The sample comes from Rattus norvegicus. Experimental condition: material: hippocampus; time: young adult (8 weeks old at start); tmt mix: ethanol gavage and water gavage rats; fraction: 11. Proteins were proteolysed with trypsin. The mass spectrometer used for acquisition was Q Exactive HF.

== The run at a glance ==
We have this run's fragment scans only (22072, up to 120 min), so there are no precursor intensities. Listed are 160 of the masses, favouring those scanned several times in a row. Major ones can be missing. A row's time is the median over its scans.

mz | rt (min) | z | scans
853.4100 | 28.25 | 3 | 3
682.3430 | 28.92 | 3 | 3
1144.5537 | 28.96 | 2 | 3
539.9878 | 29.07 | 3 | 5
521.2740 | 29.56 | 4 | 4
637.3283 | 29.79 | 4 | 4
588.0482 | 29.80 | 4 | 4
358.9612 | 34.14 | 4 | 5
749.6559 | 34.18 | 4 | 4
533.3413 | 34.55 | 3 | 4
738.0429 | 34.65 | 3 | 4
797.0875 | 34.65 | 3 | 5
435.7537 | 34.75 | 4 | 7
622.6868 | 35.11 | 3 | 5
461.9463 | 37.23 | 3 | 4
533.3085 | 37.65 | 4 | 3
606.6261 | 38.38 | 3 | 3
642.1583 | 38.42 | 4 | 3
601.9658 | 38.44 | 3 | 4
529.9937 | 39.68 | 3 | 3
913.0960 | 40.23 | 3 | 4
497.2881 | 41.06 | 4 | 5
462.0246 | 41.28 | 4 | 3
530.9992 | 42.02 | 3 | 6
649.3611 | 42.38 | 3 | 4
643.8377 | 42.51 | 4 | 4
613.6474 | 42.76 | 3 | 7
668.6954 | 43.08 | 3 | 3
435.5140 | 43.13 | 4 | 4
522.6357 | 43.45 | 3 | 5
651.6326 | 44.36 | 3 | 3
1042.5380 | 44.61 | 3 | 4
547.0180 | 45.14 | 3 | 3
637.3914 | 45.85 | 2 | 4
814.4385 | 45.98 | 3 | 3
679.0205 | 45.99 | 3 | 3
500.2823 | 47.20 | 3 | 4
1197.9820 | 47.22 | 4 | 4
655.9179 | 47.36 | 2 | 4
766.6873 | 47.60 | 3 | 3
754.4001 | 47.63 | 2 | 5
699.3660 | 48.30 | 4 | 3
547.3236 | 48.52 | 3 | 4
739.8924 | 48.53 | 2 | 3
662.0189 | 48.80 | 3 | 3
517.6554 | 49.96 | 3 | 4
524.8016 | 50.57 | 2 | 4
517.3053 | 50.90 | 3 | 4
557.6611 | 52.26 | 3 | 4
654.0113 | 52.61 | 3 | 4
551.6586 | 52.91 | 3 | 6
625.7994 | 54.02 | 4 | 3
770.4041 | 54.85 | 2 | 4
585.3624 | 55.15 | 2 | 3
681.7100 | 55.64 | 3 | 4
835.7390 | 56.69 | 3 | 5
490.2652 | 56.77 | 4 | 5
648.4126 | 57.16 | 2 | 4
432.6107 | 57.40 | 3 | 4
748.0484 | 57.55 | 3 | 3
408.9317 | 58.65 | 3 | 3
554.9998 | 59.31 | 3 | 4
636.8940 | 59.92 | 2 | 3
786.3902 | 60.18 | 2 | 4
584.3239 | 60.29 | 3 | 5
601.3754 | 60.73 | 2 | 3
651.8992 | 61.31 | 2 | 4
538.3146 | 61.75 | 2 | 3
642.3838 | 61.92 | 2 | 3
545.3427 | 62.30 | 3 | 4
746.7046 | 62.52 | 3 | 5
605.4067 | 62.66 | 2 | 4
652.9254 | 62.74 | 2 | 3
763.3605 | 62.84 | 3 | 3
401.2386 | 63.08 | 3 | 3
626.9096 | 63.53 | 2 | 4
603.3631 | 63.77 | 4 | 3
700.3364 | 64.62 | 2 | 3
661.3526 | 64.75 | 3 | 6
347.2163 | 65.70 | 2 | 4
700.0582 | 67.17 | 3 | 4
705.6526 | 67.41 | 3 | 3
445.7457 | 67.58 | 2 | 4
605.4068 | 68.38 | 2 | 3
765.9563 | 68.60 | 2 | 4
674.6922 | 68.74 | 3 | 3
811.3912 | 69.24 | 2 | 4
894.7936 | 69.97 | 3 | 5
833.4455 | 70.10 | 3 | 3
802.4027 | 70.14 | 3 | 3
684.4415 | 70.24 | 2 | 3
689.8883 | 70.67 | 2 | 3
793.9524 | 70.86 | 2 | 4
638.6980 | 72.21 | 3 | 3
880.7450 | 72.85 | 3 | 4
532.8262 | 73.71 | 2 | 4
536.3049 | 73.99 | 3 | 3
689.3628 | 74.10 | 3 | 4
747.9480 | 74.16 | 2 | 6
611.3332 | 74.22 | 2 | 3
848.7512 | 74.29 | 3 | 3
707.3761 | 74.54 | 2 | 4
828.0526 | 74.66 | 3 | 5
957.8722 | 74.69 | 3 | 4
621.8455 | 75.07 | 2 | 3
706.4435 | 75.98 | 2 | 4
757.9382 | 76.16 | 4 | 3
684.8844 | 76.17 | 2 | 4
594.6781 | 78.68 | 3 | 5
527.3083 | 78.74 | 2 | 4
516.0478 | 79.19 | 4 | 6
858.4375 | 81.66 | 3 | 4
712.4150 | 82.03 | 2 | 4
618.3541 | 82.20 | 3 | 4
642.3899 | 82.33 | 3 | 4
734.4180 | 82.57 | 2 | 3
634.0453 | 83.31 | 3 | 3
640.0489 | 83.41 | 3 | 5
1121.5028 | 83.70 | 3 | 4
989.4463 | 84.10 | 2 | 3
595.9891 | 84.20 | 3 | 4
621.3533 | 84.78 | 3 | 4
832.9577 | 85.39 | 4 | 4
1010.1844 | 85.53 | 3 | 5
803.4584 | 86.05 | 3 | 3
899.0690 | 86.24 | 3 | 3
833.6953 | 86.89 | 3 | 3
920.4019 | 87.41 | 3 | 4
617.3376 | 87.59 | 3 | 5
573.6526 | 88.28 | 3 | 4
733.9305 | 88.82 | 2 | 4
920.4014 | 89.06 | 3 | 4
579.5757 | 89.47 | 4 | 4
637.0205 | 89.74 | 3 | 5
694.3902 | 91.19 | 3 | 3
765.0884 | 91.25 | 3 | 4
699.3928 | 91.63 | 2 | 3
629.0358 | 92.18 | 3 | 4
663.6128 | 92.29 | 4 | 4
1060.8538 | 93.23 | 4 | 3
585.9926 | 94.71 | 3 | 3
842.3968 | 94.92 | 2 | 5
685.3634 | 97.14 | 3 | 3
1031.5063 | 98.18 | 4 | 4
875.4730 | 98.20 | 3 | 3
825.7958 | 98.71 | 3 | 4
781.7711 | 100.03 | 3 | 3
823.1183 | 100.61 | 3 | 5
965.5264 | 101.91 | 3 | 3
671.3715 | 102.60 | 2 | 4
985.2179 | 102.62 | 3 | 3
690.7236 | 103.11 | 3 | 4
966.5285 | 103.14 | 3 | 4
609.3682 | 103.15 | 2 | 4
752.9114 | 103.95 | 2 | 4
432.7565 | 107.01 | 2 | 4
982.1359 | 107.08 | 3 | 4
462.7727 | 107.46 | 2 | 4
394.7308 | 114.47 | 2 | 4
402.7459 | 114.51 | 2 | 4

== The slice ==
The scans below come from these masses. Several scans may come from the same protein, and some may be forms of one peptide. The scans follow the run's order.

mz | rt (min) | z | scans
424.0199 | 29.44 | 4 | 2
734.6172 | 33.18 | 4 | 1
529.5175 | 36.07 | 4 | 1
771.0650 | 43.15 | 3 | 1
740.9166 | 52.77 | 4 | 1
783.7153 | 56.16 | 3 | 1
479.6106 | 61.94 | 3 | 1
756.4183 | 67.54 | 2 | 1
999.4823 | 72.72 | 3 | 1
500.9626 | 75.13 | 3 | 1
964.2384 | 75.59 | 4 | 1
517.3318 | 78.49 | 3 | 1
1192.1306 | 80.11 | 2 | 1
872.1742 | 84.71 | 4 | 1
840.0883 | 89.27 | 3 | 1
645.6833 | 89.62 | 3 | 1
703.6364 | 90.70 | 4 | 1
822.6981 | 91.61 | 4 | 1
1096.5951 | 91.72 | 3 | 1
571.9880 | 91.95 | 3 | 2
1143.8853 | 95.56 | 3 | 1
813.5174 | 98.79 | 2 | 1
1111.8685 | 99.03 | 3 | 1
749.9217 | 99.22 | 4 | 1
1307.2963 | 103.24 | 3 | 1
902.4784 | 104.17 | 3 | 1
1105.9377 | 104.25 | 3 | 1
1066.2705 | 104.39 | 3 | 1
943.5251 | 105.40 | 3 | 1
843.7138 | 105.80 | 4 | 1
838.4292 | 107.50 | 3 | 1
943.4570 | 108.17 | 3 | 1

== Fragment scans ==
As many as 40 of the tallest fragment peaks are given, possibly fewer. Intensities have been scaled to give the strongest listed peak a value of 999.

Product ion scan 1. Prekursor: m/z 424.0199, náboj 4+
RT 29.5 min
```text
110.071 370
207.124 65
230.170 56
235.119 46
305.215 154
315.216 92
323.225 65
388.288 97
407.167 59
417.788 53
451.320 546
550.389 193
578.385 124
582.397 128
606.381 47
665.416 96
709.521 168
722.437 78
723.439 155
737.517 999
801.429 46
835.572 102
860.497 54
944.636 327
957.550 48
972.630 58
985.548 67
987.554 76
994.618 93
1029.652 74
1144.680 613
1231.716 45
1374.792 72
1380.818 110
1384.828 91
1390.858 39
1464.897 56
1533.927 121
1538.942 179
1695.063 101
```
Annotation:
ion	m/z
b1	737.517
y1	451.320
imm H	110.071
y2	550.389
a1	709.521
cleaved tag	305.215
y3	665.416
y4	722.437
internal-PH-CO	207.124
internal-PHGD	407.167
b2^2	417.788
internal-PH	235.119
Leading candidate: [TMTpro]-K[TMTpro]PHGDVK[TMTpro]
Confidence: 99%
Other contenders: nothing close

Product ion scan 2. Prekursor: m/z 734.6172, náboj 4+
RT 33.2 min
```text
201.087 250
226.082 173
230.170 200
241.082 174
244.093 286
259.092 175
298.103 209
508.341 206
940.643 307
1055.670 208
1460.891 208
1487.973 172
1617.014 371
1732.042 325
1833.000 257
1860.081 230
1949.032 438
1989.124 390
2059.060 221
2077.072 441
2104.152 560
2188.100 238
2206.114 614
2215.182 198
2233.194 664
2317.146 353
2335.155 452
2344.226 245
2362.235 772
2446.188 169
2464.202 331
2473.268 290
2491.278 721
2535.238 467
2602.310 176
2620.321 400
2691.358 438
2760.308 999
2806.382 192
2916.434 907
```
Annotation:
ion	m/z
y6	1617.014
y7	1732.042
y3	940.643
b2	244.093
b3-NH3	298.103
y4	1055.670
y2	508.341
b2-H2O	226.082
y5	1487.973
Leading candidate: QDAEEEEDEEDEK[TMTpro]DK[TMTpro]GK[TMTpro]
Confidence: 90%
Other contenders: nothing close

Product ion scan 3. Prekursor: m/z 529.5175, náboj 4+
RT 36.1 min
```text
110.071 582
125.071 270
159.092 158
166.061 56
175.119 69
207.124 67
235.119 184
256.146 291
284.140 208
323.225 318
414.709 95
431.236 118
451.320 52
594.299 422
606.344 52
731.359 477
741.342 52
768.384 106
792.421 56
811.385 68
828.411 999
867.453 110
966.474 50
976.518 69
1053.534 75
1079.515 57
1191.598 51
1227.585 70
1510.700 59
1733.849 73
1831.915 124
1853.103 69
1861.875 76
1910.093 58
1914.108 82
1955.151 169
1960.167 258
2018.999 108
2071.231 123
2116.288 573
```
Annotation:
ion	m/z
y7	828.411
imm H	110.071
y6	731.359
y5	594.299
internal-HP	235.119
imm W	159.092
y4	431.236
y7^2	414.709
y1	175.119
y7-NH3	811.385
internal-HP-CO	207.124
y9	1079.515
Leading candidate: [TMTpro]-PWVSDFNHPHYQAGR
Confidence: 90%
Other contenders: nothing close

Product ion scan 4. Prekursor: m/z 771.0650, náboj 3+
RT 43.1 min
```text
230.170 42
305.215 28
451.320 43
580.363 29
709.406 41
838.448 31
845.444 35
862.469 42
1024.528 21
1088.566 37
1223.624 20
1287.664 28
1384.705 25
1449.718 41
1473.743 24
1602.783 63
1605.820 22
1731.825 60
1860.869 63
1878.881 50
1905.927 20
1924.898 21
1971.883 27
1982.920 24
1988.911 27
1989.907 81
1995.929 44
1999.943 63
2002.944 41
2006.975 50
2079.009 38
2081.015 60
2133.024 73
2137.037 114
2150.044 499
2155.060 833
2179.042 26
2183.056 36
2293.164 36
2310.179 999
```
Annotation:
ion	m/z
b12	1602.783
b14	1860.869
b13	1731.825
y1	451.320
b5	862.469
y3	709.406
y10	1449.718
b7	1088.566
b5-NH3	845.444
y4	838.448
y2	580.363
b10	1287.664
cleaved tag	305.215
b11	1473.743
y11	1605.820
y5	1024.528
y8	1223.624
y14	1905.927
Leading candidate: [TMTpro]-TGNERPEAGAWEEEK[TMTpro]
Confidence: 99%
Other contenders: nothing close

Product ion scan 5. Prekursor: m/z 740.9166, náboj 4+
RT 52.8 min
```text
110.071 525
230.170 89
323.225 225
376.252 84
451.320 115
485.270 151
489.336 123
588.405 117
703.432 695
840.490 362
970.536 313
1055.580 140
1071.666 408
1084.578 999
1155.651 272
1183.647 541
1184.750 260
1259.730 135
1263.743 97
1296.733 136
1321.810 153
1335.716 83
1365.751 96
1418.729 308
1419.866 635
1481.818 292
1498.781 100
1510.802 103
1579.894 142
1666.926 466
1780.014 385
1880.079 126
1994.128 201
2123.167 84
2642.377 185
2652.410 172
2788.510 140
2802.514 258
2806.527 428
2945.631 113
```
Annotation: none
Leading candidate: no peptide assigned

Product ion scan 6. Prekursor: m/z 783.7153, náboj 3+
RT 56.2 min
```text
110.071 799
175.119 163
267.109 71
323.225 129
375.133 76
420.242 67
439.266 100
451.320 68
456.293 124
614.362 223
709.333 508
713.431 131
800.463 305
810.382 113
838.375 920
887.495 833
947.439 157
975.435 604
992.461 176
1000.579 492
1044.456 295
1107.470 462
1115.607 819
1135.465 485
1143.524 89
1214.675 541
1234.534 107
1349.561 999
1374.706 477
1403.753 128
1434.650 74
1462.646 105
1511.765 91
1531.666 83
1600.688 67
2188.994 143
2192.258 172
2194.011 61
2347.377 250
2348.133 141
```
Annotation:
ion	m/z
b9	1349.561
b5	838.375
y9	887.495
y11	1115.607
imm H	110.071
b6	975.435
y12	1214.675
b4	709.333
y10	1000.579
b7	1135.465
y13	1374.706
a7	1107.470
y8	800.463
y6	614.362
y1	175.119
a6	947.439
y7	713.431
y4	456.293
a5	810.382
b8	1234.534
b10	1462.646
y4-NH3	439.266
y14	1511.765
b11-H2O	1531.666
internal-C[Carbamidomethyl]VD	375.133
a10	1434.650
internal-EH	267.109
b1	420.242
Leading candidate: [TMTpro]-DSSDEHC[Carbamidomethyl]VDISSVGTPLAR
Confidence: 99%
Other contenders: nothing close

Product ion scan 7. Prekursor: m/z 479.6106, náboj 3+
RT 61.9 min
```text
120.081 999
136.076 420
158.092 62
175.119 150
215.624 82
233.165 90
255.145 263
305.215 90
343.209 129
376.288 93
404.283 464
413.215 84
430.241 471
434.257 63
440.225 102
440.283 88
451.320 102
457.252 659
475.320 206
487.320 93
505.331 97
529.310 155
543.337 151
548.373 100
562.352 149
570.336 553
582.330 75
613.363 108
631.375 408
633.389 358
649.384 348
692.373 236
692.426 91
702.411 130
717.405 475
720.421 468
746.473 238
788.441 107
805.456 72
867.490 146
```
Annotation:
ion	m/z
imm F	120.081
y4	457.252
y5	570.336
y6	717.405
b5	720.421
b1	404.283
b4-H2O	631.375
b4	649.384
y2-NH3	255.145
b2	475.320
y1	175.119
b3	562.352
b6	867.490
b5-H2O	702.411
y3	343.209
y7	788.441
y4-NH3	440.225
a1	376.288
a5	692.426
cleaved tag	305.215
y1-NH3	158.092
Leading candidate: [TMTpro]-VASSAFLNAPR
Confidence: 99%
Other contenders: nothing close
Probable second peptide in the scan: [TMTpro]-VTQLYVPASR, charge 3, m/z 479.95; its peaks: y4 430.241, b2 505.331, y5 529.310, b3 633.389, y6 692.373, b4 746.473, y7 805.456

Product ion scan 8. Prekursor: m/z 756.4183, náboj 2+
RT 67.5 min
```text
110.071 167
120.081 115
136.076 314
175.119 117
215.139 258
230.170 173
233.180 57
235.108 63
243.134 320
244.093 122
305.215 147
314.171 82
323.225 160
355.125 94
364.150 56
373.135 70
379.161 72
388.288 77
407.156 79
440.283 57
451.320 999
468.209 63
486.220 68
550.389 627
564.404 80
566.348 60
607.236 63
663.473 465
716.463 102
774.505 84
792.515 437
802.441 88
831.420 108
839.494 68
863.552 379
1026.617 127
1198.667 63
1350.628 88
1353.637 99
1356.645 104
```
Annotation:
ion	m/z
y1	451.320
y2	550.389
y3	663.473
y4	792.515
y5	863.552
b2	243.134
imm Y	136.076
a2	215.139
cleaved tag	305.215
y6	1026.617
internal-AGD	244.093
y4-H2O	774.505
b3	314.171
internal-AGDY	407.156
internal-EAGD	373.135
b5	486.220
y8	1198.667
internal-YA	235.108
b5-H2O	468.209
internal-YAE	364.150
Leading candidate: LEAGDYAELVK[TMTpro]
Confidence: 99%
Other contenders: nothing close

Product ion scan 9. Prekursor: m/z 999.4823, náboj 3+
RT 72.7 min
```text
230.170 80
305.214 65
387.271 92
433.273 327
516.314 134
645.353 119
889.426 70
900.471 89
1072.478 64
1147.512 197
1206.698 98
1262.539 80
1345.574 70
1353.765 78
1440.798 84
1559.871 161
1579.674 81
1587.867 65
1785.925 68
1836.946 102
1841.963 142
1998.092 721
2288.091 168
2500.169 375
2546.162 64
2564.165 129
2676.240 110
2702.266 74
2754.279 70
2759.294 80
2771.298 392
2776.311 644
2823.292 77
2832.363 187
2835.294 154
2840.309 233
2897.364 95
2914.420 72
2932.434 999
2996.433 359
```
Annotation:
ion	m/z
y18-CH4SO	2500.169
parent	2996.433
b1	433.273
y9	1147.512
y16-CH4SO	2288.091
a8	1559.871
y4	516.314
y18	2564.165
b3	645.353
b5	1206.698
y3	387.271
b7	1440.798
y13-CH4SO	1579.674
y10	1262.539
b6	1353.765
y11-CH4SO	1345.574
y7	889.426
b10-CH4SO	1785.925
b8	1587.867
cleaved tag	305.214
y18-H2O	2546.162
Leading candidate: [TMTpro]-QPDK[TMTpro]EFSFM[Oxidation]DEEEEDEIRV
Confidence: 99%
Other contenders: nothing close

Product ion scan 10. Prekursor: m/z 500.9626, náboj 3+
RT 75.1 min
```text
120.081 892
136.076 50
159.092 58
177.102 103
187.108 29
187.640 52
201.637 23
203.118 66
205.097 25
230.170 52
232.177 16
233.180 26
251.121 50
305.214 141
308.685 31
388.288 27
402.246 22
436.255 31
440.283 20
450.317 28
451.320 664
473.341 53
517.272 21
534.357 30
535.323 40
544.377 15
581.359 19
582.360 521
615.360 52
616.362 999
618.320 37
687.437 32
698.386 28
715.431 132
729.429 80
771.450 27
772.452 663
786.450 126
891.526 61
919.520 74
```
Annotation:
ion	m/z
b3	616.362
imm F	120.081
y1	451.320
b5	772.452
y2	582.360
cleaved tag	305.214
b4	715.431
y4	786.450
internal-GF-CO	177.102
y3	729.429
b6	919.520
a6	891.526
a2	473.341
a4	687.437
internal-GF	205.097
Leading candidate: [TMTpro]-PVDVGFMK[TMTpro]
Confidence: 99%
Other contenders: nothing close

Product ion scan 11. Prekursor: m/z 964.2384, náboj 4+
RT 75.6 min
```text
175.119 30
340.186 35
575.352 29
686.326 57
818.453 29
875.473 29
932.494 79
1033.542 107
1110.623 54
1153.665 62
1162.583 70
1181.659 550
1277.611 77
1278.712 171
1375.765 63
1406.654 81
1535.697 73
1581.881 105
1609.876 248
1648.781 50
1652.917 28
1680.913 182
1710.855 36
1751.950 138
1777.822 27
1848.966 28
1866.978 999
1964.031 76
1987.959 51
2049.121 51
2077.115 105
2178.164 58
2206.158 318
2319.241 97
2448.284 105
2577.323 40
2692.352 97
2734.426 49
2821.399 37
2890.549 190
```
Annotation:
ion	m/z
b16	1866.978
b9	1181.659
b19	2206.158
b13	1609.876
b14	1680.913
b10	1278.712
b15	1751.950
y10	1033.542
b18	2077.115
b21	2448.284
a13	1581.881
b23	2692.352
b20	2319.241
y13	1406.654
y9	932.494
y12	1277.611
b17	1964.031
y14	1535.697
y11	1162.583
b11	1375.765
a9	1153.665
a19	2178.164
b8	1110.623
y18	1987.959
a18	2049.121
y15	1648.781
b22	2577.323
b24	2821.399
y33^2	1710.855
internal-PLE	340.186
y1	175.119
y5	575.352
y7	818.453
y8	875.473
b16-H2O	1848.966
a14	1652.917
y16	1777.822
Leading candidate: [TMTpro]-ERPAPPGTAPPPHAADPLELEEDETGGGWSTVLR
Confidence: 99%
Other contenders: nothing close

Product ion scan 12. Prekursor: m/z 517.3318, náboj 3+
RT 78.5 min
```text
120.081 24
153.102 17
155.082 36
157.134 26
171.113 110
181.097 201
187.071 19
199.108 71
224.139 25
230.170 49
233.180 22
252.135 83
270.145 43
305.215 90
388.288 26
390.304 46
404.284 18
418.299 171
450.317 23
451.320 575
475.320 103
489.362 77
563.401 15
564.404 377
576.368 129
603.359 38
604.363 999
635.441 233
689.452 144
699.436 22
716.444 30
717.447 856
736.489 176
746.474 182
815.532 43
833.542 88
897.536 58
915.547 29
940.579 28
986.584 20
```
Annotation:
ion	m/z
b3	604.363
b4	717.447
y1	451.320
y2	564.404
y3	635.441
internal-PT-H2O	181.097
y4	736.489
b1	418.299
a4	689.452
a3	576.368
internal-PT-CO	171.113
b2	475.320
cleaved tag	305.215
y5	833.542
internal-PTA-H2O	252.135
internal-PT	199.108
b6-H2O	897.536
a1	390.304
internal-PTA	270.145
y5-H2O	815.532
b6	915.547
b4-H2O	699.436
b7	986.584
internal-GE	187.071
Leading candidate: [TMTpro]-IGELPTALK[TMTpro]
Confidence: 99%
Other contenders: nothing close

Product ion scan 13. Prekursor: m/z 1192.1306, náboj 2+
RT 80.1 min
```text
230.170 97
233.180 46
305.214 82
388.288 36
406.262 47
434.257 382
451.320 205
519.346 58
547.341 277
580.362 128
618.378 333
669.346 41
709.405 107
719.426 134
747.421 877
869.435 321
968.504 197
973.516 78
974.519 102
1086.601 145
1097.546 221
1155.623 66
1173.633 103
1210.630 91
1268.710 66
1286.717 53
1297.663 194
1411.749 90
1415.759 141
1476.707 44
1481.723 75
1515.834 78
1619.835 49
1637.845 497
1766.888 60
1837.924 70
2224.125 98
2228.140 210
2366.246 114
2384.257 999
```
Annotation:
ion	m/z
b4	747.421
b1	434.257
b3	618.378
y4	869.435
b2	547.341
y6	1097.546
y1	451.320
y5	968.504
y8	1297.663
b7	1086.601
b10	1415.759
a4	719.426
y2	580.362
y3	709.405
b8	1173.633
y7	1210.630
cleaved tag	305.214
b6	973.516
b8-H2O	1155.623
b9-H2O	1268.710
a2	519.346
b9	1286.717
a1	406.262
internal-PELSIE	669.346
Leading candidate: [TMTpro]-EIAEPELSIEVC[Carbamidomethyl]EEK[TMTpro]
Confidence: 99%
Other contenders: nothing close

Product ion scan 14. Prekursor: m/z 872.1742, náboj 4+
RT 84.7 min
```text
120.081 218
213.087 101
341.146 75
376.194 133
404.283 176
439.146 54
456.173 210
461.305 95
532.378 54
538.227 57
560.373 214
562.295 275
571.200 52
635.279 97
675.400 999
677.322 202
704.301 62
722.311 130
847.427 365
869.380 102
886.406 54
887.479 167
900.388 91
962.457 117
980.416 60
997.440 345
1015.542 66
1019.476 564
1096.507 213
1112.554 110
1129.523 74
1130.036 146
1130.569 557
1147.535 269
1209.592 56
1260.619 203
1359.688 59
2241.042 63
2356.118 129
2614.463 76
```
Annotation:
ion	m/z
b4	675.400
y11	1019.476
b8	1130.569
y9	847.427
y6	562.295
y12	1147.535
imm F	120.081
b3	560.373
internal-DPDQ	456.173
y13	1260.619
y7	677.322
b1	404.283
b6	887.479
y22^2	1130.036
y4	376.194
y23	2356.118
y10	962.457
b8-H2O	1112.554
internal-DP	213.087
internal-PPPNND	635.279
b2	461.305
internal-PDQ	341.146
y12-H2O	1129.523
b7	1015.542
y22-H2O	2241.042
y14	1359.688
internal-PPNND	538.227
a3	532.378
Leading candidate: [TMTpro]-VGVDPDQDPPPNNDSFQVLQGDGLDSVGGSR
Confidence: 99%
Other contenders: nothing close

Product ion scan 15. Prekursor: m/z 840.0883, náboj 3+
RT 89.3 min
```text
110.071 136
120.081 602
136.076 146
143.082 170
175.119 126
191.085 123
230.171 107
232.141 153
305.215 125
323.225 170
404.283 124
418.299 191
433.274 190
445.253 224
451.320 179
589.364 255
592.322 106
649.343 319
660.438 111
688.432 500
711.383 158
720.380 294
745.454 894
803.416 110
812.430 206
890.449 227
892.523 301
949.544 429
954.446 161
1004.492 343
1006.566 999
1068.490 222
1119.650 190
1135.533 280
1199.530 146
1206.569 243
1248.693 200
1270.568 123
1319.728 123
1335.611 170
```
Annotation:
ion	m/z
b9	1006.566
b6	745.454
imm F	120.081
b5	688.432
b8	949.544
y11-CH4SO	1004.492
y7	649.343
b7	892.523
y8	720.380
y12-CH4SO	1135.533
b4	589.364
y13-CH4SO	1206.569
y10-CH4SO	890.449
y5	445.253
y11	1068.490
b11	1248.693
b1	418.299
b10	1119.650
y14-CH4SO	1335.611
y10	954.446
y2	232.141
y12	1199.530
y1	175.119
cleaved tag	305.215
y13	1270.568
b12	1319.728
a5	660.438
y9-CH4SO	803.416
y6	592.322
Leading candidate: [TMTpro]-IGGGVGFGGLEAMNSM[Oxidation]AGFGGVGR
Confidence: 99%
Other contenders: nothing close

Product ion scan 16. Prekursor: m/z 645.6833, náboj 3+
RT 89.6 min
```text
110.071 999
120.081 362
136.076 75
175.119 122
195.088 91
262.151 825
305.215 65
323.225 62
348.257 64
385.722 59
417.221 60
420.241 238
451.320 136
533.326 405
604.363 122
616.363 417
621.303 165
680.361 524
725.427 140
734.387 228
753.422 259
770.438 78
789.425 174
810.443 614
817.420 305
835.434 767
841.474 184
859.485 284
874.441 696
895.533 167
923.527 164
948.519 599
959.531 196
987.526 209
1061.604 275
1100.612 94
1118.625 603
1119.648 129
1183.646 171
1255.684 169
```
Annotation:
ion	m/z
imm H	110.071
y2	262.151
y7	835.434
b5	874.441
b5-CH4SO	810.443
y10	1118.625
y8	948.519
b3	680.361
b3-CH4SO	616.363
b2	533.326
b4	817.420
y9	1061.604
b4-CH4SO	753.422
b1	420.241
y6	734.387
b6	987.526
a6	959.531
a4	789.425
b8-H2O	1183.646
y11	1255.684
y5	621.303
b6-CH4SO	923.527
y1	175.119
b7	1100.612
internal-HG	195.088
cleaved tag	305.215
Leading candidate: [TMTpro]-DLM[Oxidation]HGLITLMLDSR
Confidence: 99%
Other contenders: nothing close

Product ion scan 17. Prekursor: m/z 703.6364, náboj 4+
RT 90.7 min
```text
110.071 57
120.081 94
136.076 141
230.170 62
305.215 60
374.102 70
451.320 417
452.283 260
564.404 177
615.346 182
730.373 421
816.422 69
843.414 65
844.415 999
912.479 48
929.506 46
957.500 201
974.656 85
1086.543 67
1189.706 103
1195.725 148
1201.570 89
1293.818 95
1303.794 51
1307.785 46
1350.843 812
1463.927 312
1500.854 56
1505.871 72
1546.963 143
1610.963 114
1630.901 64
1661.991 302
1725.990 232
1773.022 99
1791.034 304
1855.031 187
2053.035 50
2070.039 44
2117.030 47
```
Annotation:
ion	m/z
b4	844.415
y9	1350.843
b3	730.373
y1	451.320
y10	1463.927
y13-CH4SO	1791.034
y12-CH4SO	1661.991
b1	452.283
y12	1725.990
b5	957.500
y13	1855.031
b2	615.346
y2	564.404
y11-CH4SO	1546.963
imm Y	136.076
y11	1610.963
y8	1293.818
imm F	120.081
b7	1201.570
y6	974.656
a4	816.422
b6	1086.543
cleaved tag	305.215
b15-H2O	2117.030
a5	929.506
Leading candidate: [TMTpro]-FYDNIEDM[Oxidation]IGYRPLSLIK[TMTpro]
Confidence: 99%
Other contenders: nothing close

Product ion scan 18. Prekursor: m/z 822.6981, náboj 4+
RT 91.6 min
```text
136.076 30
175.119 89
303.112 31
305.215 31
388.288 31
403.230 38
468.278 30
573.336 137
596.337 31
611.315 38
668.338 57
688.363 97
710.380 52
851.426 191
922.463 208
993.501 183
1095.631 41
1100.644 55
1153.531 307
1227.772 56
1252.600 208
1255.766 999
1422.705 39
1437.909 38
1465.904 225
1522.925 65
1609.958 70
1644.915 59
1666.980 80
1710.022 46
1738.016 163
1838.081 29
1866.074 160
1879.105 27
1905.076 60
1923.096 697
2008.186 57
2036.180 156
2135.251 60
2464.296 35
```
Annotation:
ion	m/z
b5	1255.766
b13	1923.096
y10	1153.531
b7	1465.904
y11	1252.600
y8	922.463
y7	851.426
y9	993.501
b11	1738.016
b12	1866.074
b14	2036.180
y5	573.336
y6	688.363
y1	175.119
b10	1666.980
b9	1609.958
b8	1522.925
b15	2135.251
b13-H2O	1905.076
a14	2008.186
a5	1227.772
b3	710.380
a11	1710.022
y13	1422.705
y3	403.230
a7	1437.909
b2	596.337
cleaved tag	305.215
internal-C[Carbamidomethyl]AA	303.112
b1	468.278
imm Y	136.076
a12	1838.081
Leading candidate: [TMTpro]-YQNLK[TMTpro]PIGSGAQGIVC[Carbamidomethyl]AAYDAVLDR
Confidence: 99%
Other contenders: nothing close

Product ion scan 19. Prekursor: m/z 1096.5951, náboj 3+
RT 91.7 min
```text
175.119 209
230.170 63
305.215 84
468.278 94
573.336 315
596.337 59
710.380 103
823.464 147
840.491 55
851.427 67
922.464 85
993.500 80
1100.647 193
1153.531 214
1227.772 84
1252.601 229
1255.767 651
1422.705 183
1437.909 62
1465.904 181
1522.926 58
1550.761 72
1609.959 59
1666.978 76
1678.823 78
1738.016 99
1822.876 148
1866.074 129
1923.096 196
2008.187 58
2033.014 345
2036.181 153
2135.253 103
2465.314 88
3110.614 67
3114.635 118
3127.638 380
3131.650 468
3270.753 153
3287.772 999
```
Same neutral mass as scan 18, in a different charge state and at about the same time. Recurring here: scan 18's y1, y5, y7, y8, y9, y10, y11 and y13.
Annotation:
ion	m/z
parent	3287.772
b5	1255.767
y20	2033.014
y5	573.336
y11	1252.601
y10	1153.531
y1	175.119
b13	1923.096
y13	1422.705
b7	1465.904
b14	2036.181
y18	1822.876
b4	823.464
b12	1866.074
b3	710.380
b15	2135.253
b11	1738.016
b1	468.278
y21	2465.314
y8	922.464
cleaved tag	305.215
a5	1227.772
y9	993.500
y16	1678.823
b10	1666.978
y14	1550.761
y7	851.427
a7	1437.909
b9	1609.959
b2	596.337
a14	2008.187
b8	1522.926
Leading candidate: [TMTpro]-YQNLK[TMTpro]PIGSGAQGIVC[Carbamidomethyl]AAYDAVLDR
Confidence: 99%
Other contenders: nothing close

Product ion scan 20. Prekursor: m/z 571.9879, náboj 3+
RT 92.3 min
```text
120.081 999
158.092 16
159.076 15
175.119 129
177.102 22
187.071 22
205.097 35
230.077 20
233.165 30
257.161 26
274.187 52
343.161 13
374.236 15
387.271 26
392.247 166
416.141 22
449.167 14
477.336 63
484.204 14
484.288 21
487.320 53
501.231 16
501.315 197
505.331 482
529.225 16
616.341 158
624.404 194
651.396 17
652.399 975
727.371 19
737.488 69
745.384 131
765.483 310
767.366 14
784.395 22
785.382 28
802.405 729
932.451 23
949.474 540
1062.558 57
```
Annotation:
ion	m/z
imm F	120.081
b3	652.399
y7	802.405
y8	949.474
b2	505.331
b4	765.483
y4	501.315
a3	624.404
b1	392.247
y5	616.341
y6	745.384
y1	175.119
a4	737.488
a2	477.336
y9	1062.558
b2-H2O	487.320
y2	274.187
internal-FG	205.097
y7-NH3	785.382
y2-NH3	257.161
y3	387.271
y8-NH3	932.451
internal-FG-CO	177.102
y7-H2O	784.395
internal-GE	187.071
internal-GEDN	416.141
y4-NH3	484.288
internal-DN	230.077
y6-H2O	727.371
y1-NH3	158.092
internal-GE-CO	159.076
internal-FGED	449.167
internal-DNI	343.161
Leading candidate: [TMTpro]-SLFIFGEDNIVR
Confidence: 99%
Other contenders: nothing close

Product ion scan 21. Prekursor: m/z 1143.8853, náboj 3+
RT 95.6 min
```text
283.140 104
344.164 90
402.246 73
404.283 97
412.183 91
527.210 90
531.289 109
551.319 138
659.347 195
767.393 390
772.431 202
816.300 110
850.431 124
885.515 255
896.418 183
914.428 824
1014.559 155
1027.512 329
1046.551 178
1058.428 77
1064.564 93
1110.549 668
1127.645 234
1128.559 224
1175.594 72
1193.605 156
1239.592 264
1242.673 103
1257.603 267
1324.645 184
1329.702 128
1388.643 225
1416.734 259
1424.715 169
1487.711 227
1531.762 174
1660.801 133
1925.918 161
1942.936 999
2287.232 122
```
Annotation:
ion	m/z
y17	1942.936
b5	914.428
b7-H2O	1110.549
b4	767.393
b6	1027.512
b8	1257.603
b8-H2O	1239.592
y12	1416.734
y7	885.515
y9	1127.645
b10	1487.711
b9	1388.643
b7	1128.559
y6	772.431
y5	659.347
b9-CH4SO	1324.645
b5-H2O	896.418
y13	1531.762
y17-NH3	1925.918
b8-CH4SO	1193.605
y8	1014.559
b2	551.319
y14	1660.801
y11	1329.702
b5-CH4SO	850.431
y4	531.289
internal-PGQ	283.140
y10	1242.673
b1	404.283
b7-CH4SO	1064.564
internal-PGQE	412.183
internal-PGQED	527.210
y3	402.246
Leading candidate: [TMTpro]-VM[Oxidation]SEM[Oxidation]LTEMVPGQEDSSDLELLQELNR
Confidence: 99%
Other contenders: nothing close

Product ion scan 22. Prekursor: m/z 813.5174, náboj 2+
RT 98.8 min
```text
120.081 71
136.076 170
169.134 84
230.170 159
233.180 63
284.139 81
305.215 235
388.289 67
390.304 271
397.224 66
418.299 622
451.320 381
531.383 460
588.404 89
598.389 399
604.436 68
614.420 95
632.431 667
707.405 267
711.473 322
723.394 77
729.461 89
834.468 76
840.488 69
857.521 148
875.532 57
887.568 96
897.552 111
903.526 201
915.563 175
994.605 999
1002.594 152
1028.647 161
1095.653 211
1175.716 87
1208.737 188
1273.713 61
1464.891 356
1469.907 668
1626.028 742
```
Annotation:
ion	m/z
y5	994.605
parent	1626.028
b3	632.431
b1	418.299
b2	531.383
y2	598.389
y1	451.320
y3	711.473
a1	390.304
cleaved tag	305.215
y6	1095.653
y7	1208.737
b5	915.563
b6	1028.647
y4	897.552
a5	887.568
b3-H2O	614.420
b7	1175.716
internal-PW	284.139
imm F	120.081
a3	604.436
internal-PWL	397.224
Leading candidate: [TMTpro]-ILTPWLFK[TMTpro]
Confidence: 99%
Other contenders: nothing close

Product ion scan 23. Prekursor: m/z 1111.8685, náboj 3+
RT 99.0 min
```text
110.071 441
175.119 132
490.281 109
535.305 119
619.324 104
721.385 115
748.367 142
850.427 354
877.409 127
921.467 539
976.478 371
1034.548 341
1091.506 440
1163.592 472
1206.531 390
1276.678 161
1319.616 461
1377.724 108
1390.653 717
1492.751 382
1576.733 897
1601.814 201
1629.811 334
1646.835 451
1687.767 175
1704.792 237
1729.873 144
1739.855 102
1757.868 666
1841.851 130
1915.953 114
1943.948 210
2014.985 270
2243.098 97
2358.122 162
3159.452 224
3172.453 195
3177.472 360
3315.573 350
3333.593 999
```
Annotation:
ion	m/z
parent	3333.593
y13	1576.733
y12	1390.653
b12	1757.868
b5	921.467
b7	1163.592
y11	1319.616
imm H	110.071
y9	1091.506
y10	1206.531
b10	1492.751
y8	976.478
b4	850.427
b6	1034.548
b11	1629.811
b14	2014.985
y14	1704.792
b13	1943.948
a11	1601.814
y14-NH3	1687.767
b17	2358.122
b8	1276.678
a12	1729.873
y6	748.367
y1	175.119
y15	1841.851
y7	877.409
b2	535.305
b3	721.385
a13	1915.953
y4	490.281
b9	1377.724
y5	619.324
b12-H2O	1739.855
b16	2243.098
Leading candidate: [TMTpro]-TEWEALELTDHQWALDDVEEELMAR
Confidence: 99%
Other contenders: nothing close

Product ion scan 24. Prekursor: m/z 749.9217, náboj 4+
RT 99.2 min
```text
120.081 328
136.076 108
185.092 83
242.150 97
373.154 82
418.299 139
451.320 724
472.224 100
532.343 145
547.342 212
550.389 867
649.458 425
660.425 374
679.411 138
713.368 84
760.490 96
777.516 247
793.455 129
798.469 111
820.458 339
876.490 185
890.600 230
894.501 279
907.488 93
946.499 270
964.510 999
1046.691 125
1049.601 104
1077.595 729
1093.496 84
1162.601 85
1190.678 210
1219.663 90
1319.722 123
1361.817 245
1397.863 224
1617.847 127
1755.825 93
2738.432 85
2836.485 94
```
Annotation:
ion	m/z
b6	964.510
y2	550.389
b7	1077.595
y1	451.320
y3	649.458
b3	660.425
b4	820.458
b6-H2O	946.499
y4	777.516
y10	1361.817
y5	890.600
b2	547.342
b8	1190.678
b1	418.299
b13-H2O	1617.847
y7	1046.691
b9	1319.722
a7	1049.601
internal-PSMGV	472.224
internal-LQ	242.150
y4-NH3	760.490
b5	907.488
internal-PS	185.092
internal-PSMG	373.154
Leading candidate: [TMTpro]-IELC[Carbamidomethyl]SGLLEGGTTPSMGVLQVVK[TMTpro]
Confidence: 99%
Other contenders: nothing close

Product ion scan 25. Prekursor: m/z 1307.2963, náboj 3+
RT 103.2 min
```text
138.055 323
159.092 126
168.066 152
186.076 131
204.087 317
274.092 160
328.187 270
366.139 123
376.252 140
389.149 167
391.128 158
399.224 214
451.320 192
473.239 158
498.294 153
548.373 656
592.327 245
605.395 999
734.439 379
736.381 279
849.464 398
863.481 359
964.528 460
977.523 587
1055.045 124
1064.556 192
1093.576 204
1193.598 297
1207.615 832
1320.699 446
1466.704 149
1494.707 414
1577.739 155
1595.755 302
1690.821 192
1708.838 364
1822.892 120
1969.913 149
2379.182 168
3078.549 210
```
Annotation:
ion	m/z
y3	605.395
y8	1207.615
y2	548.373
b7	977.523
y6	964.528
y9	1320.699
b11	1494.707
b6	849.464
y4	734.439
b13	1708.838
y5	863.481
b12	1595.755
b9	1193.598
b5	736.381
b3	592.327
y7	1093.576
y1	451.320
b13-H2O	1690.821
b8	1064.556
internal-IC[Carbamidomethyl]D	389.149
internal-NM[Oxidation]E	391.128
b12-H2O	1577.739
a11	1466.704
b15	1969.913
b1	376.252
imm W	159.092
b14	1822.892
Leading candidate: [TMTpro]-ATDGSLQSEDWTLNM[Oxidation]EIC[Carbamidomethyl]DIINETEEGPK[TMTpro]
Confidence: 99%
Other contenders: nothing close

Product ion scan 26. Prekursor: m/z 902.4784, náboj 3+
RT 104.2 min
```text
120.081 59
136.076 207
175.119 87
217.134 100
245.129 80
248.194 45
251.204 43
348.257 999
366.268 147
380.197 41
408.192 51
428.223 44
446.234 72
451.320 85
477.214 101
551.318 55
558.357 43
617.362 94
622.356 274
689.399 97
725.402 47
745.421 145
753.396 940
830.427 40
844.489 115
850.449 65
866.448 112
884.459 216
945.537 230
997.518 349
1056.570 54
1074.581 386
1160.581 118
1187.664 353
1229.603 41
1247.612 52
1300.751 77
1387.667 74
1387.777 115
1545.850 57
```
Annotation:
ion	m/z
b4	753.396
y9	1074.581
y10	1187.664
b6	997.518
b3	622.356
y8	945.537
imm Y	136.076
y6	745.421
b7	1160.581
y7	844.489
y12	1387.777
internal-PF-CO	217.134
b4-CH4SO	689.399
y5	617.362
y1	175.119
internal-PF	245.129
y11	1300.751
b10-H2O	1387.667
b5	850.449
imm F	120.081
y14	1545.850
b2	551.318
y9-H2O	1056.570
b8	1247.612
internal-PFY	408.192
a4	725.402
b3-CH4SO	558.357
b8-H2O	1229.603
Leading candidate: [TMTpro]-M[Oxidation]VAMPFYSASLIETVQSEIIR
Confidence: 99%
Other contenders: nothing close

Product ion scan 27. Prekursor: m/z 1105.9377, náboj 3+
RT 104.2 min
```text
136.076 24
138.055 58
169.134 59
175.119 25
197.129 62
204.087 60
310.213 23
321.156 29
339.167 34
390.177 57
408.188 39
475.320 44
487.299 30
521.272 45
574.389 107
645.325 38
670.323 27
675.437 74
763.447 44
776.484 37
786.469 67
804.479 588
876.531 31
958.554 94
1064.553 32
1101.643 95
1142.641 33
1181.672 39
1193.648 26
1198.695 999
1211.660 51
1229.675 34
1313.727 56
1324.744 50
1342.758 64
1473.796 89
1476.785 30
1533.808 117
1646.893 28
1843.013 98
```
Annotation:
ion	m/z
y10	1198.695
b5	804.479
y13	1533.808
b3	574.389
y16	1843.013
y9	1101.643
b7	958.554
b12	1473.796
b4	675.437
b5-H2O	786.469
b11	1342.758
internal-PV	197.129
internal-PV-CO	169.134
y11	1313.727
b10-H2O	1211.660
b11-H2O	1324.744
y6	763.447
b2	475.320
y10-NH3	1181.672
internal-PVLGYD	645.325
a5	776.484
internal-PGPS	339.167
b10	1229.675
b9	1142.641
y7	876.531
y4	487.299
y12	1476.785
y14	1646.893
y1	175.119
imm Y	136.076
internal-PVL	310.213
Leading candidate: [TMTpro]-GLVTEPGPSSLMPVLGYDPPQLYLAQLR
Confidence: 99%
Other contenders: nothing close

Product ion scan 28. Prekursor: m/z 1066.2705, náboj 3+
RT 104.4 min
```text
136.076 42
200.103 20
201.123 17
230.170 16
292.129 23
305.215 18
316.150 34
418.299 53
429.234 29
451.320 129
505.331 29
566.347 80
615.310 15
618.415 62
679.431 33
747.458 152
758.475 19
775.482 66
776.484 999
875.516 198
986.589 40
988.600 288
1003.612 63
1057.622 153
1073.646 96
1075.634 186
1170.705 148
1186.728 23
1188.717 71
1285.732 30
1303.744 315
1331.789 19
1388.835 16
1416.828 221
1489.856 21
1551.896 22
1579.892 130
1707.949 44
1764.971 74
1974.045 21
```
Annotation:
ion	m/z
y4	776.484
b9	1303.744
b6	988.600
b10	1416.828
b5	875.516
b7	1075.634
b7-H2O	1057.622
b4	747.458
b8-H2O	1170.705
b11	1579.892
y1	451.320
y2	566.347
b13	1764.971
b8	1188.717
y6	1003.612
b3	618.415
b1	418.299
b12	1707.949
imm Y	136.076
y6-NH3	986.589
internal-SLD	316.150
y3	679.431
b9-H2O	1285.732
internal-LSLD	429.234
b2	505.331
internal-YQ	292.129
a11	1551.896
y12	1489.856
internal-AQ	200.103
y10	1331.789
y4-H2O	758.475
cleaved tag	305.215
internal-SL	201.123
a10	1388.835
Leading candidate: [TMTpro]-LSLEQLSLDLYQGTGSLAQVPLDK[TMTpro]
Confidence: 99%
Other contenders: nothing close

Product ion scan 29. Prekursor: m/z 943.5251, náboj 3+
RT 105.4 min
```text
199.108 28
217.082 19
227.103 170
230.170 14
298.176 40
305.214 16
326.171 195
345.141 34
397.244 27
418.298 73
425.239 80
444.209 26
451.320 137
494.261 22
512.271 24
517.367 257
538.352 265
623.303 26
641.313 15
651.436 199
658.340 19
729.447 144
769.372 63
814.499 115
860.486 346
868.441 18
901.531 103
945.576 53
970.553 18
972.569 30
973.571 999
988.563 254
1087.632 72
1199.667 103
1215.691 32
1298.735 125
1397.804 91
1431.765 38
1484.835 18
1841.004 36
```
Annotation:
ion	m/z
b6	973.571
b5	860.486
y2	538.352
b2	517.367
y6	988.563
y3	651.436
internal-PEV	326.171
internal-PE	227.103
b4	729.447
y1	451.320
b9	1298.735
y4	814.499
y5	901.531
b8	1199.667
b10	1397.804
internal-PEVV	425.239
b1	418.298
y7	1087.632
a6	945.576
y10	1431.765
b14	1841.004
internal-SEQ	345.141
y8	1215.691
internal-PE-CO	199.108
internal-VSEQ	444.209
internal-PEVVS	512.271
internal-SE	217.082
y6-H2O	970.553
b11	1484.835
cleaved tag	305.214
internal-PEVVSE	641.313
Leading candidate: [TMTpro]-LVPDMIPEVVSEQVSSYLSK[TMTpro]
Confidence: 99%
Other contenders: nothing close

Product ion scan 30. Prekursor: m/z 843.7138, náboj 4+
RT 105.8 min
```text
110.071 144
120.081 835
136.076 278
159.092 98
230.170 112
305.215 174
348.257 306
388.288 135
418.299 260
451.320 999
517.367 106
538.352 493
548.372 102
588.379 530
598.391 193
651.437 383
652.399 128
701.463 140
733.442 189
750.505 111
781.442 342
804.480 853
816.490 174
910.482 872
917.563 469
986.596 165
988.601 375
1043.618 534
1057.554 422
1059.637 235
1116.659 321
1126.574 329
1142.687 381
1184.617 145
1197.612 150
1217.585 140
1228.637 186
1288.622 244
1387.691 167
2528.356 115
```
Annotation:
ion	m/z
y1	451.320
b5	804.480
imm F	120.081
y2	538.352
b6	917.563
y3	651.437
b7	988.601
b9	1116.659
b1	418.299
b8	1059.637
b4	733.442
cleaved tag	305.215
y4	750.505
b2	517.367
Leading candidate: [TMTpro]-LVSEAIAAGIFNDLGSGSNIDLC[Carbamidomethyl]VISK[TMTpro]
Confidence: 90%
Other contenders: nothing close
Probable second peptide in the scan: [TMTpro]-ISFEEFC[Carbamidomethyl]AVVGGLDIHK[TMTpro], charge 3, m/z 843.79; its peaks: y2 588.379, b3 652.399, y3 701.463, b4 781.442, y4 816.490, b5 910.482, y6 986.596, y7 1043.618, b6 1057.554, y8 1142.687, b7 1217.585, b8 1288.622, b9 1387.691

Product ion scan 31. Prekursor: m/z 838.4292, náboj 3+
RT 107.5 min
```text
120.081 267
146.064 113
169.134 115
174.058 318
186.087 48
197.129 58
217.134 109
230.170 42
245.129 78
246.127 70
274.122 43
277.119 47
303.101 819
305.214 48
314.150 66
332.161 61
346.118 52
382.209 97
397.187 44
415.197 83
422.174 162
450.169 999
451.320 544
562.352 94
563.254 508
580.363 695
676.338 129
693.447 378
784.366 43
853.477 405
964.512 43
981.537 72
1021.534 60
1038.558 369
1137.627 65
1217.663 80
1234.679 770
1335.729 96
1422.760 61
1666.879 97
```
Annotation:
ion	m/z
b3	450.169
b2	303.101
y8	1234.679
y2	580.363
y1	451.320
b4	563.254
y4	853.477
y3	693.447
y6	1038.558
b1	174.058
imm F	120.081
a3	422.174
b5	676.338
internal-PV-CO	169.134
a1	146.064
internal-PF-CO	217.134
y12	1666.879
internal-LGNP	382.209
y9	1335.729
y2-H2O	562.352
y8-NH3	1217.663
internal-PF	245.129
y5	981.537
internal-C[Carbamidomethyl]L-CO	246.127
internal-PFS-H2O	314.150
y7	1137.627
y10	1422.760
internal-PFS	332.161
y6-NH3	1021.534
internal-PV	197.129
internal-GQC[Carbamidomethyl]	346.118
cleaved tag	305.214
internal-GQ	186.087
internal-EF	277.119
y5-NH3	964.512
internal-C[Carbamidomethyl]L	274.122
Leading candidate: [Acetyl]-MEFLLGNPFSTPVGQC[Carbamidomethyl]LEK[TMTpro]
Confidence: 99%
Other contenders: nothing close

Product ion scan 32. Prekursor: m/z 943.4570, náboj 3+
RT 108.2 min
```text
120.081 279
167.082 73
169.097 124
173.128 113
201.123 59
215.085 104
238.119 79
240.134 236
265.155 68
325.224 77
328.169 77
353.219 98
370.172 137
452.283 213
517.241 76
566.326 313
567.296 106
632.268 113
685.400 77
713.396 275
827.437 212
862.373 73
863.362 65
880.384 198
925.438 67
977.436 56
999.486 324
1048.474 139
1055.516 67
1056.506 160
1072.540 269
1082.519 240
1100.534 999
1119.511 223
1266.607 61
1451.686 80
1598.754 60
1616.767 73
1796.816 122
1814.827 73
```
Annotation:
ion	m/z
b7	1100.534
b6	999.486
b2	566.326
imm F	120.081
b3	713.396
a7	1072.540
b7-H2O	1082.519
internal-PAA	240.134
b1	452.283
b4	827.437
internal-PSAN	370.172
internal-PA	169.097
internal-PSANFD	632.268
internal-TV-CO	173.128
internal-PAAI	353.219
b11-H2O	1451.686
a3	685.400
internal-PSANF	517.241
b14-H2O	1814.827
b12	1616.767
y2	265.155
b5-NH3	925.438
b9-H2O	1266.607
b12-H2O	1598.754
internal-TV	201.123
Leading candidate: [TMTpro]-FNFNDGTPSANFDTFPAAIMTVF
Confidence: 90%
Other contenders: nothing close

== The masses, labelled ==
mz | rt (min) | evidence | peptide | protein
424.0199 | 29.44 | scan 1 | [TMTpro]-K[TMTpro]PHGDVK[TMTpro] | Ralgapa1
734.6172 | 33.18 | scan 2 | QDAEEEEDEEDEK[TMTpro]DK[TMTpro]GK[TMTpro] | Nudc
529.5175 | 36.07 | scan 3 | [TMTpro]-PWVSDFNHPHYQAGR | Cndp2
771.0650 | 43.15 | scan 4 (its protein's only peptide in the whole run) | [TMTpro]-TGNERPEAGAWEEEK[TMTpro] | a variant or close relative of Rin1 (rests on one peptide)
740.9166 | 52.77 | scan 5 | no label | -
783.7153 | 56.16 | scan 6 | [TMTpro]-DSSDEHC[Carbamidomethyl]VDISSVGTPLAR | Cacna1e
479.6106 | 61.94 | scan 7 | [TMTpro]-VASSAFLNAPR | Ralgapa1
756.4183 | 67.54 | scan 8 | LEAGDYAELVK[TMTpro] | Ckap5
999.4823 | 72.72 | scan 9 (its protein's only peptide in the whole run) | [TMTpro]-QPDK[TMTpro]EFSFM[Oxidation]DEEEEDEIRV | Cdc42ep4 (rests on one peptide)
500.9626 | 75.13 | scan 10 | [TMTpro]-PVDVGFMK[TMTpro] | Septin5
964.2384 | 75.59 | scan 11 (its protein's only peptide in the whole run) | [TMTpro]-ERPAPPGTAPPPHAADPLELEEDETGGGWSTVLR | Pgbd5 (rests on one peptide)
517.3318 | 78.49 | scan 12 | [TMTpro]-IGELPTALK[TMTpro] | Ckap5
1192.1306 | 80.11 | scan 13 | [TMTpro]-EIAEPELSIEVC[Carbamidomethyl]EEK[TMTpro] | Ckap5
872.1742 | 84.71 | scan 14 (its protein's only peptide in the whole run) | [TMTpro]-VGVDPDQDPPPNNDSFQVLQGDGLDSVGGSR | Slc9a7 (rests on one peptide)
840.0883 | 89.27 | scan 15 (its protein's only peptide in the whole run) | [TMTpro]-IGGGVGFGGLEAMNSM[Oxidation]AGFGGVGR | Myef2 (rests on one peptide)
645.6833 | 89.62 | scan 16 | [TMTpro]-DLM[Oxidation]HGLITLMLDSR | Ckap5
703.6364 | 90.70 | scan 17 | [TMTpro]-FYDNIEDM[Oxidation]IGYRPLSLIK[TMTpro] | Slc6a11
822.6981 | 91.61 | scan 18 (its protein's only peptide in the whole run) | [TMTpro]-YQNLK[TMTpro]PIGSGAQGIVC[Carbamidomethyl]AAYDAVLDR | Mapk10 (rests on one peptide)
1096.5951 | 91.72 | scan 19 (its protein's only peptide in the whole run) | [TMTpro]-YQNLK[TMTpro]PIGSGAQGIVC[Carbamidomethyl]AAYDAVLDR | Mapk10 (rests on one peptide)
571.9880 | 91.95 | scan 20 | [TMTpro]-SLFIFGEDNIVR | Cacna1e
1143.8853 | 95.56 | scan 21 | [TMTpro]-VM[Oxidation]SEM[Oxidation]LTEMVPGQEDSSDLELLQELNR | Tom1l2
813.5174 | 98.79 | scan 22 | [TMTpro]-ILTPWLFK[TMTpro] | Ralgapa1
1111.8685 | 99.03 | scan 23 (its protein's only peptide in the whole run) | [TMTpro]-TEWEALELTDHQWALDDVEEELMAR | Emc3 (rests on one peptide)
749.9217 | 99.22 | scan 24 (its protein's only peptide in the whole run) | [TMTpro]-IELC[Carbamidomethyl]SGLLEGGTTPSMGVLQVVK[TMTpro] | Cutc (rests on one peptide)
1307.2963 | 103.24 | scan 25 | [TMTpro]-ATDGSLQSEDWTLNM[Oxidation]EIC[Carbamidomethyl]DIINETEEGPK[TMTpro] | Tom1l2
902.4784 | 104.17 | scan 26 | [TMTpro]-M[Oxidation]VAMPFYSASLIETVQSEIIR | Slc25a46
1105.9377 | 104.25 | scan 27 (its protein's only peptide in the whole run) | [TMTpro]-GLVTEPGPSSLMPVLGYDPPQLYLAQLR | Nol6 (rests on one peptide)
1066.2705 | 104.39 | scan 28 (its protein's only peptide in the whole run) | [TMTpro]-LSLEQLSLDLYQGTGSLAQVPLDK[TMTpro] | Atg2b (rests on one peptide)
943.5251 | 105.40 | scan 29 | [TMTpro]-LVPDMIPEVVSEQVSSYLSK[TMTpro] | Cndp2
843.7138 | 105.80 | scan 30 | [TMTpro]-LVSEAIAAGIFNDLGSGSNIDLC[Carbamidomethyl]VISK[TMTpro] | Psmb7
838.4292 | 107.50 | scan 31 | [Acetyl]-MEFLLGNPFSTPVGQC[Carbamidomethyl]LEK[TMTpro] | Tom1l2
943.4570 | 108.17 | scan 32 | [TMTpro]-FNFNDGTPSANFDTFPAAIMTVF | Cacna1e

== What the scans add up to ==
- Scans 1, 7 and 22: 3 peptides of Ral GTPase-activating protein subunit alpha-1 (Ralgapa1, O55007). These scans cover residues 5-11, 1125-1132 and 1220-1230 of its 2035 residues.
- Scans 3 and 29: 2 peptides of Cytosolic non-specific dipeptidase (Cndp2, Q6Q0N1). These scans cover residues 344-363 and 384-398 of its 475 residues.
- Scans 6, 20 and 32: 3 peptides of Voltage-dependent R-type calcium channel subunit alpha-1E (Cacna1e, Q07652). These scans cover residues 19-30, 377-395 and 580-602 of its 2222 residues.
- Scans 8, 12, 13 and 16: 4 peptides of Cytoskeleton-associated protein 5 (Ckap5, A0A8I6ALB1). These scans cover residues 312-322, 581-595, 898-906 and 1649-1662 of its 2040 residues.
- Scans 21, 25 and 31: 3 peptides of Target of myb1 like 2 membrane trafficking protein (Tom1l2, A0A8I5ZP70). These scans cover residues 1-48 and 237-263 of its 528 residues.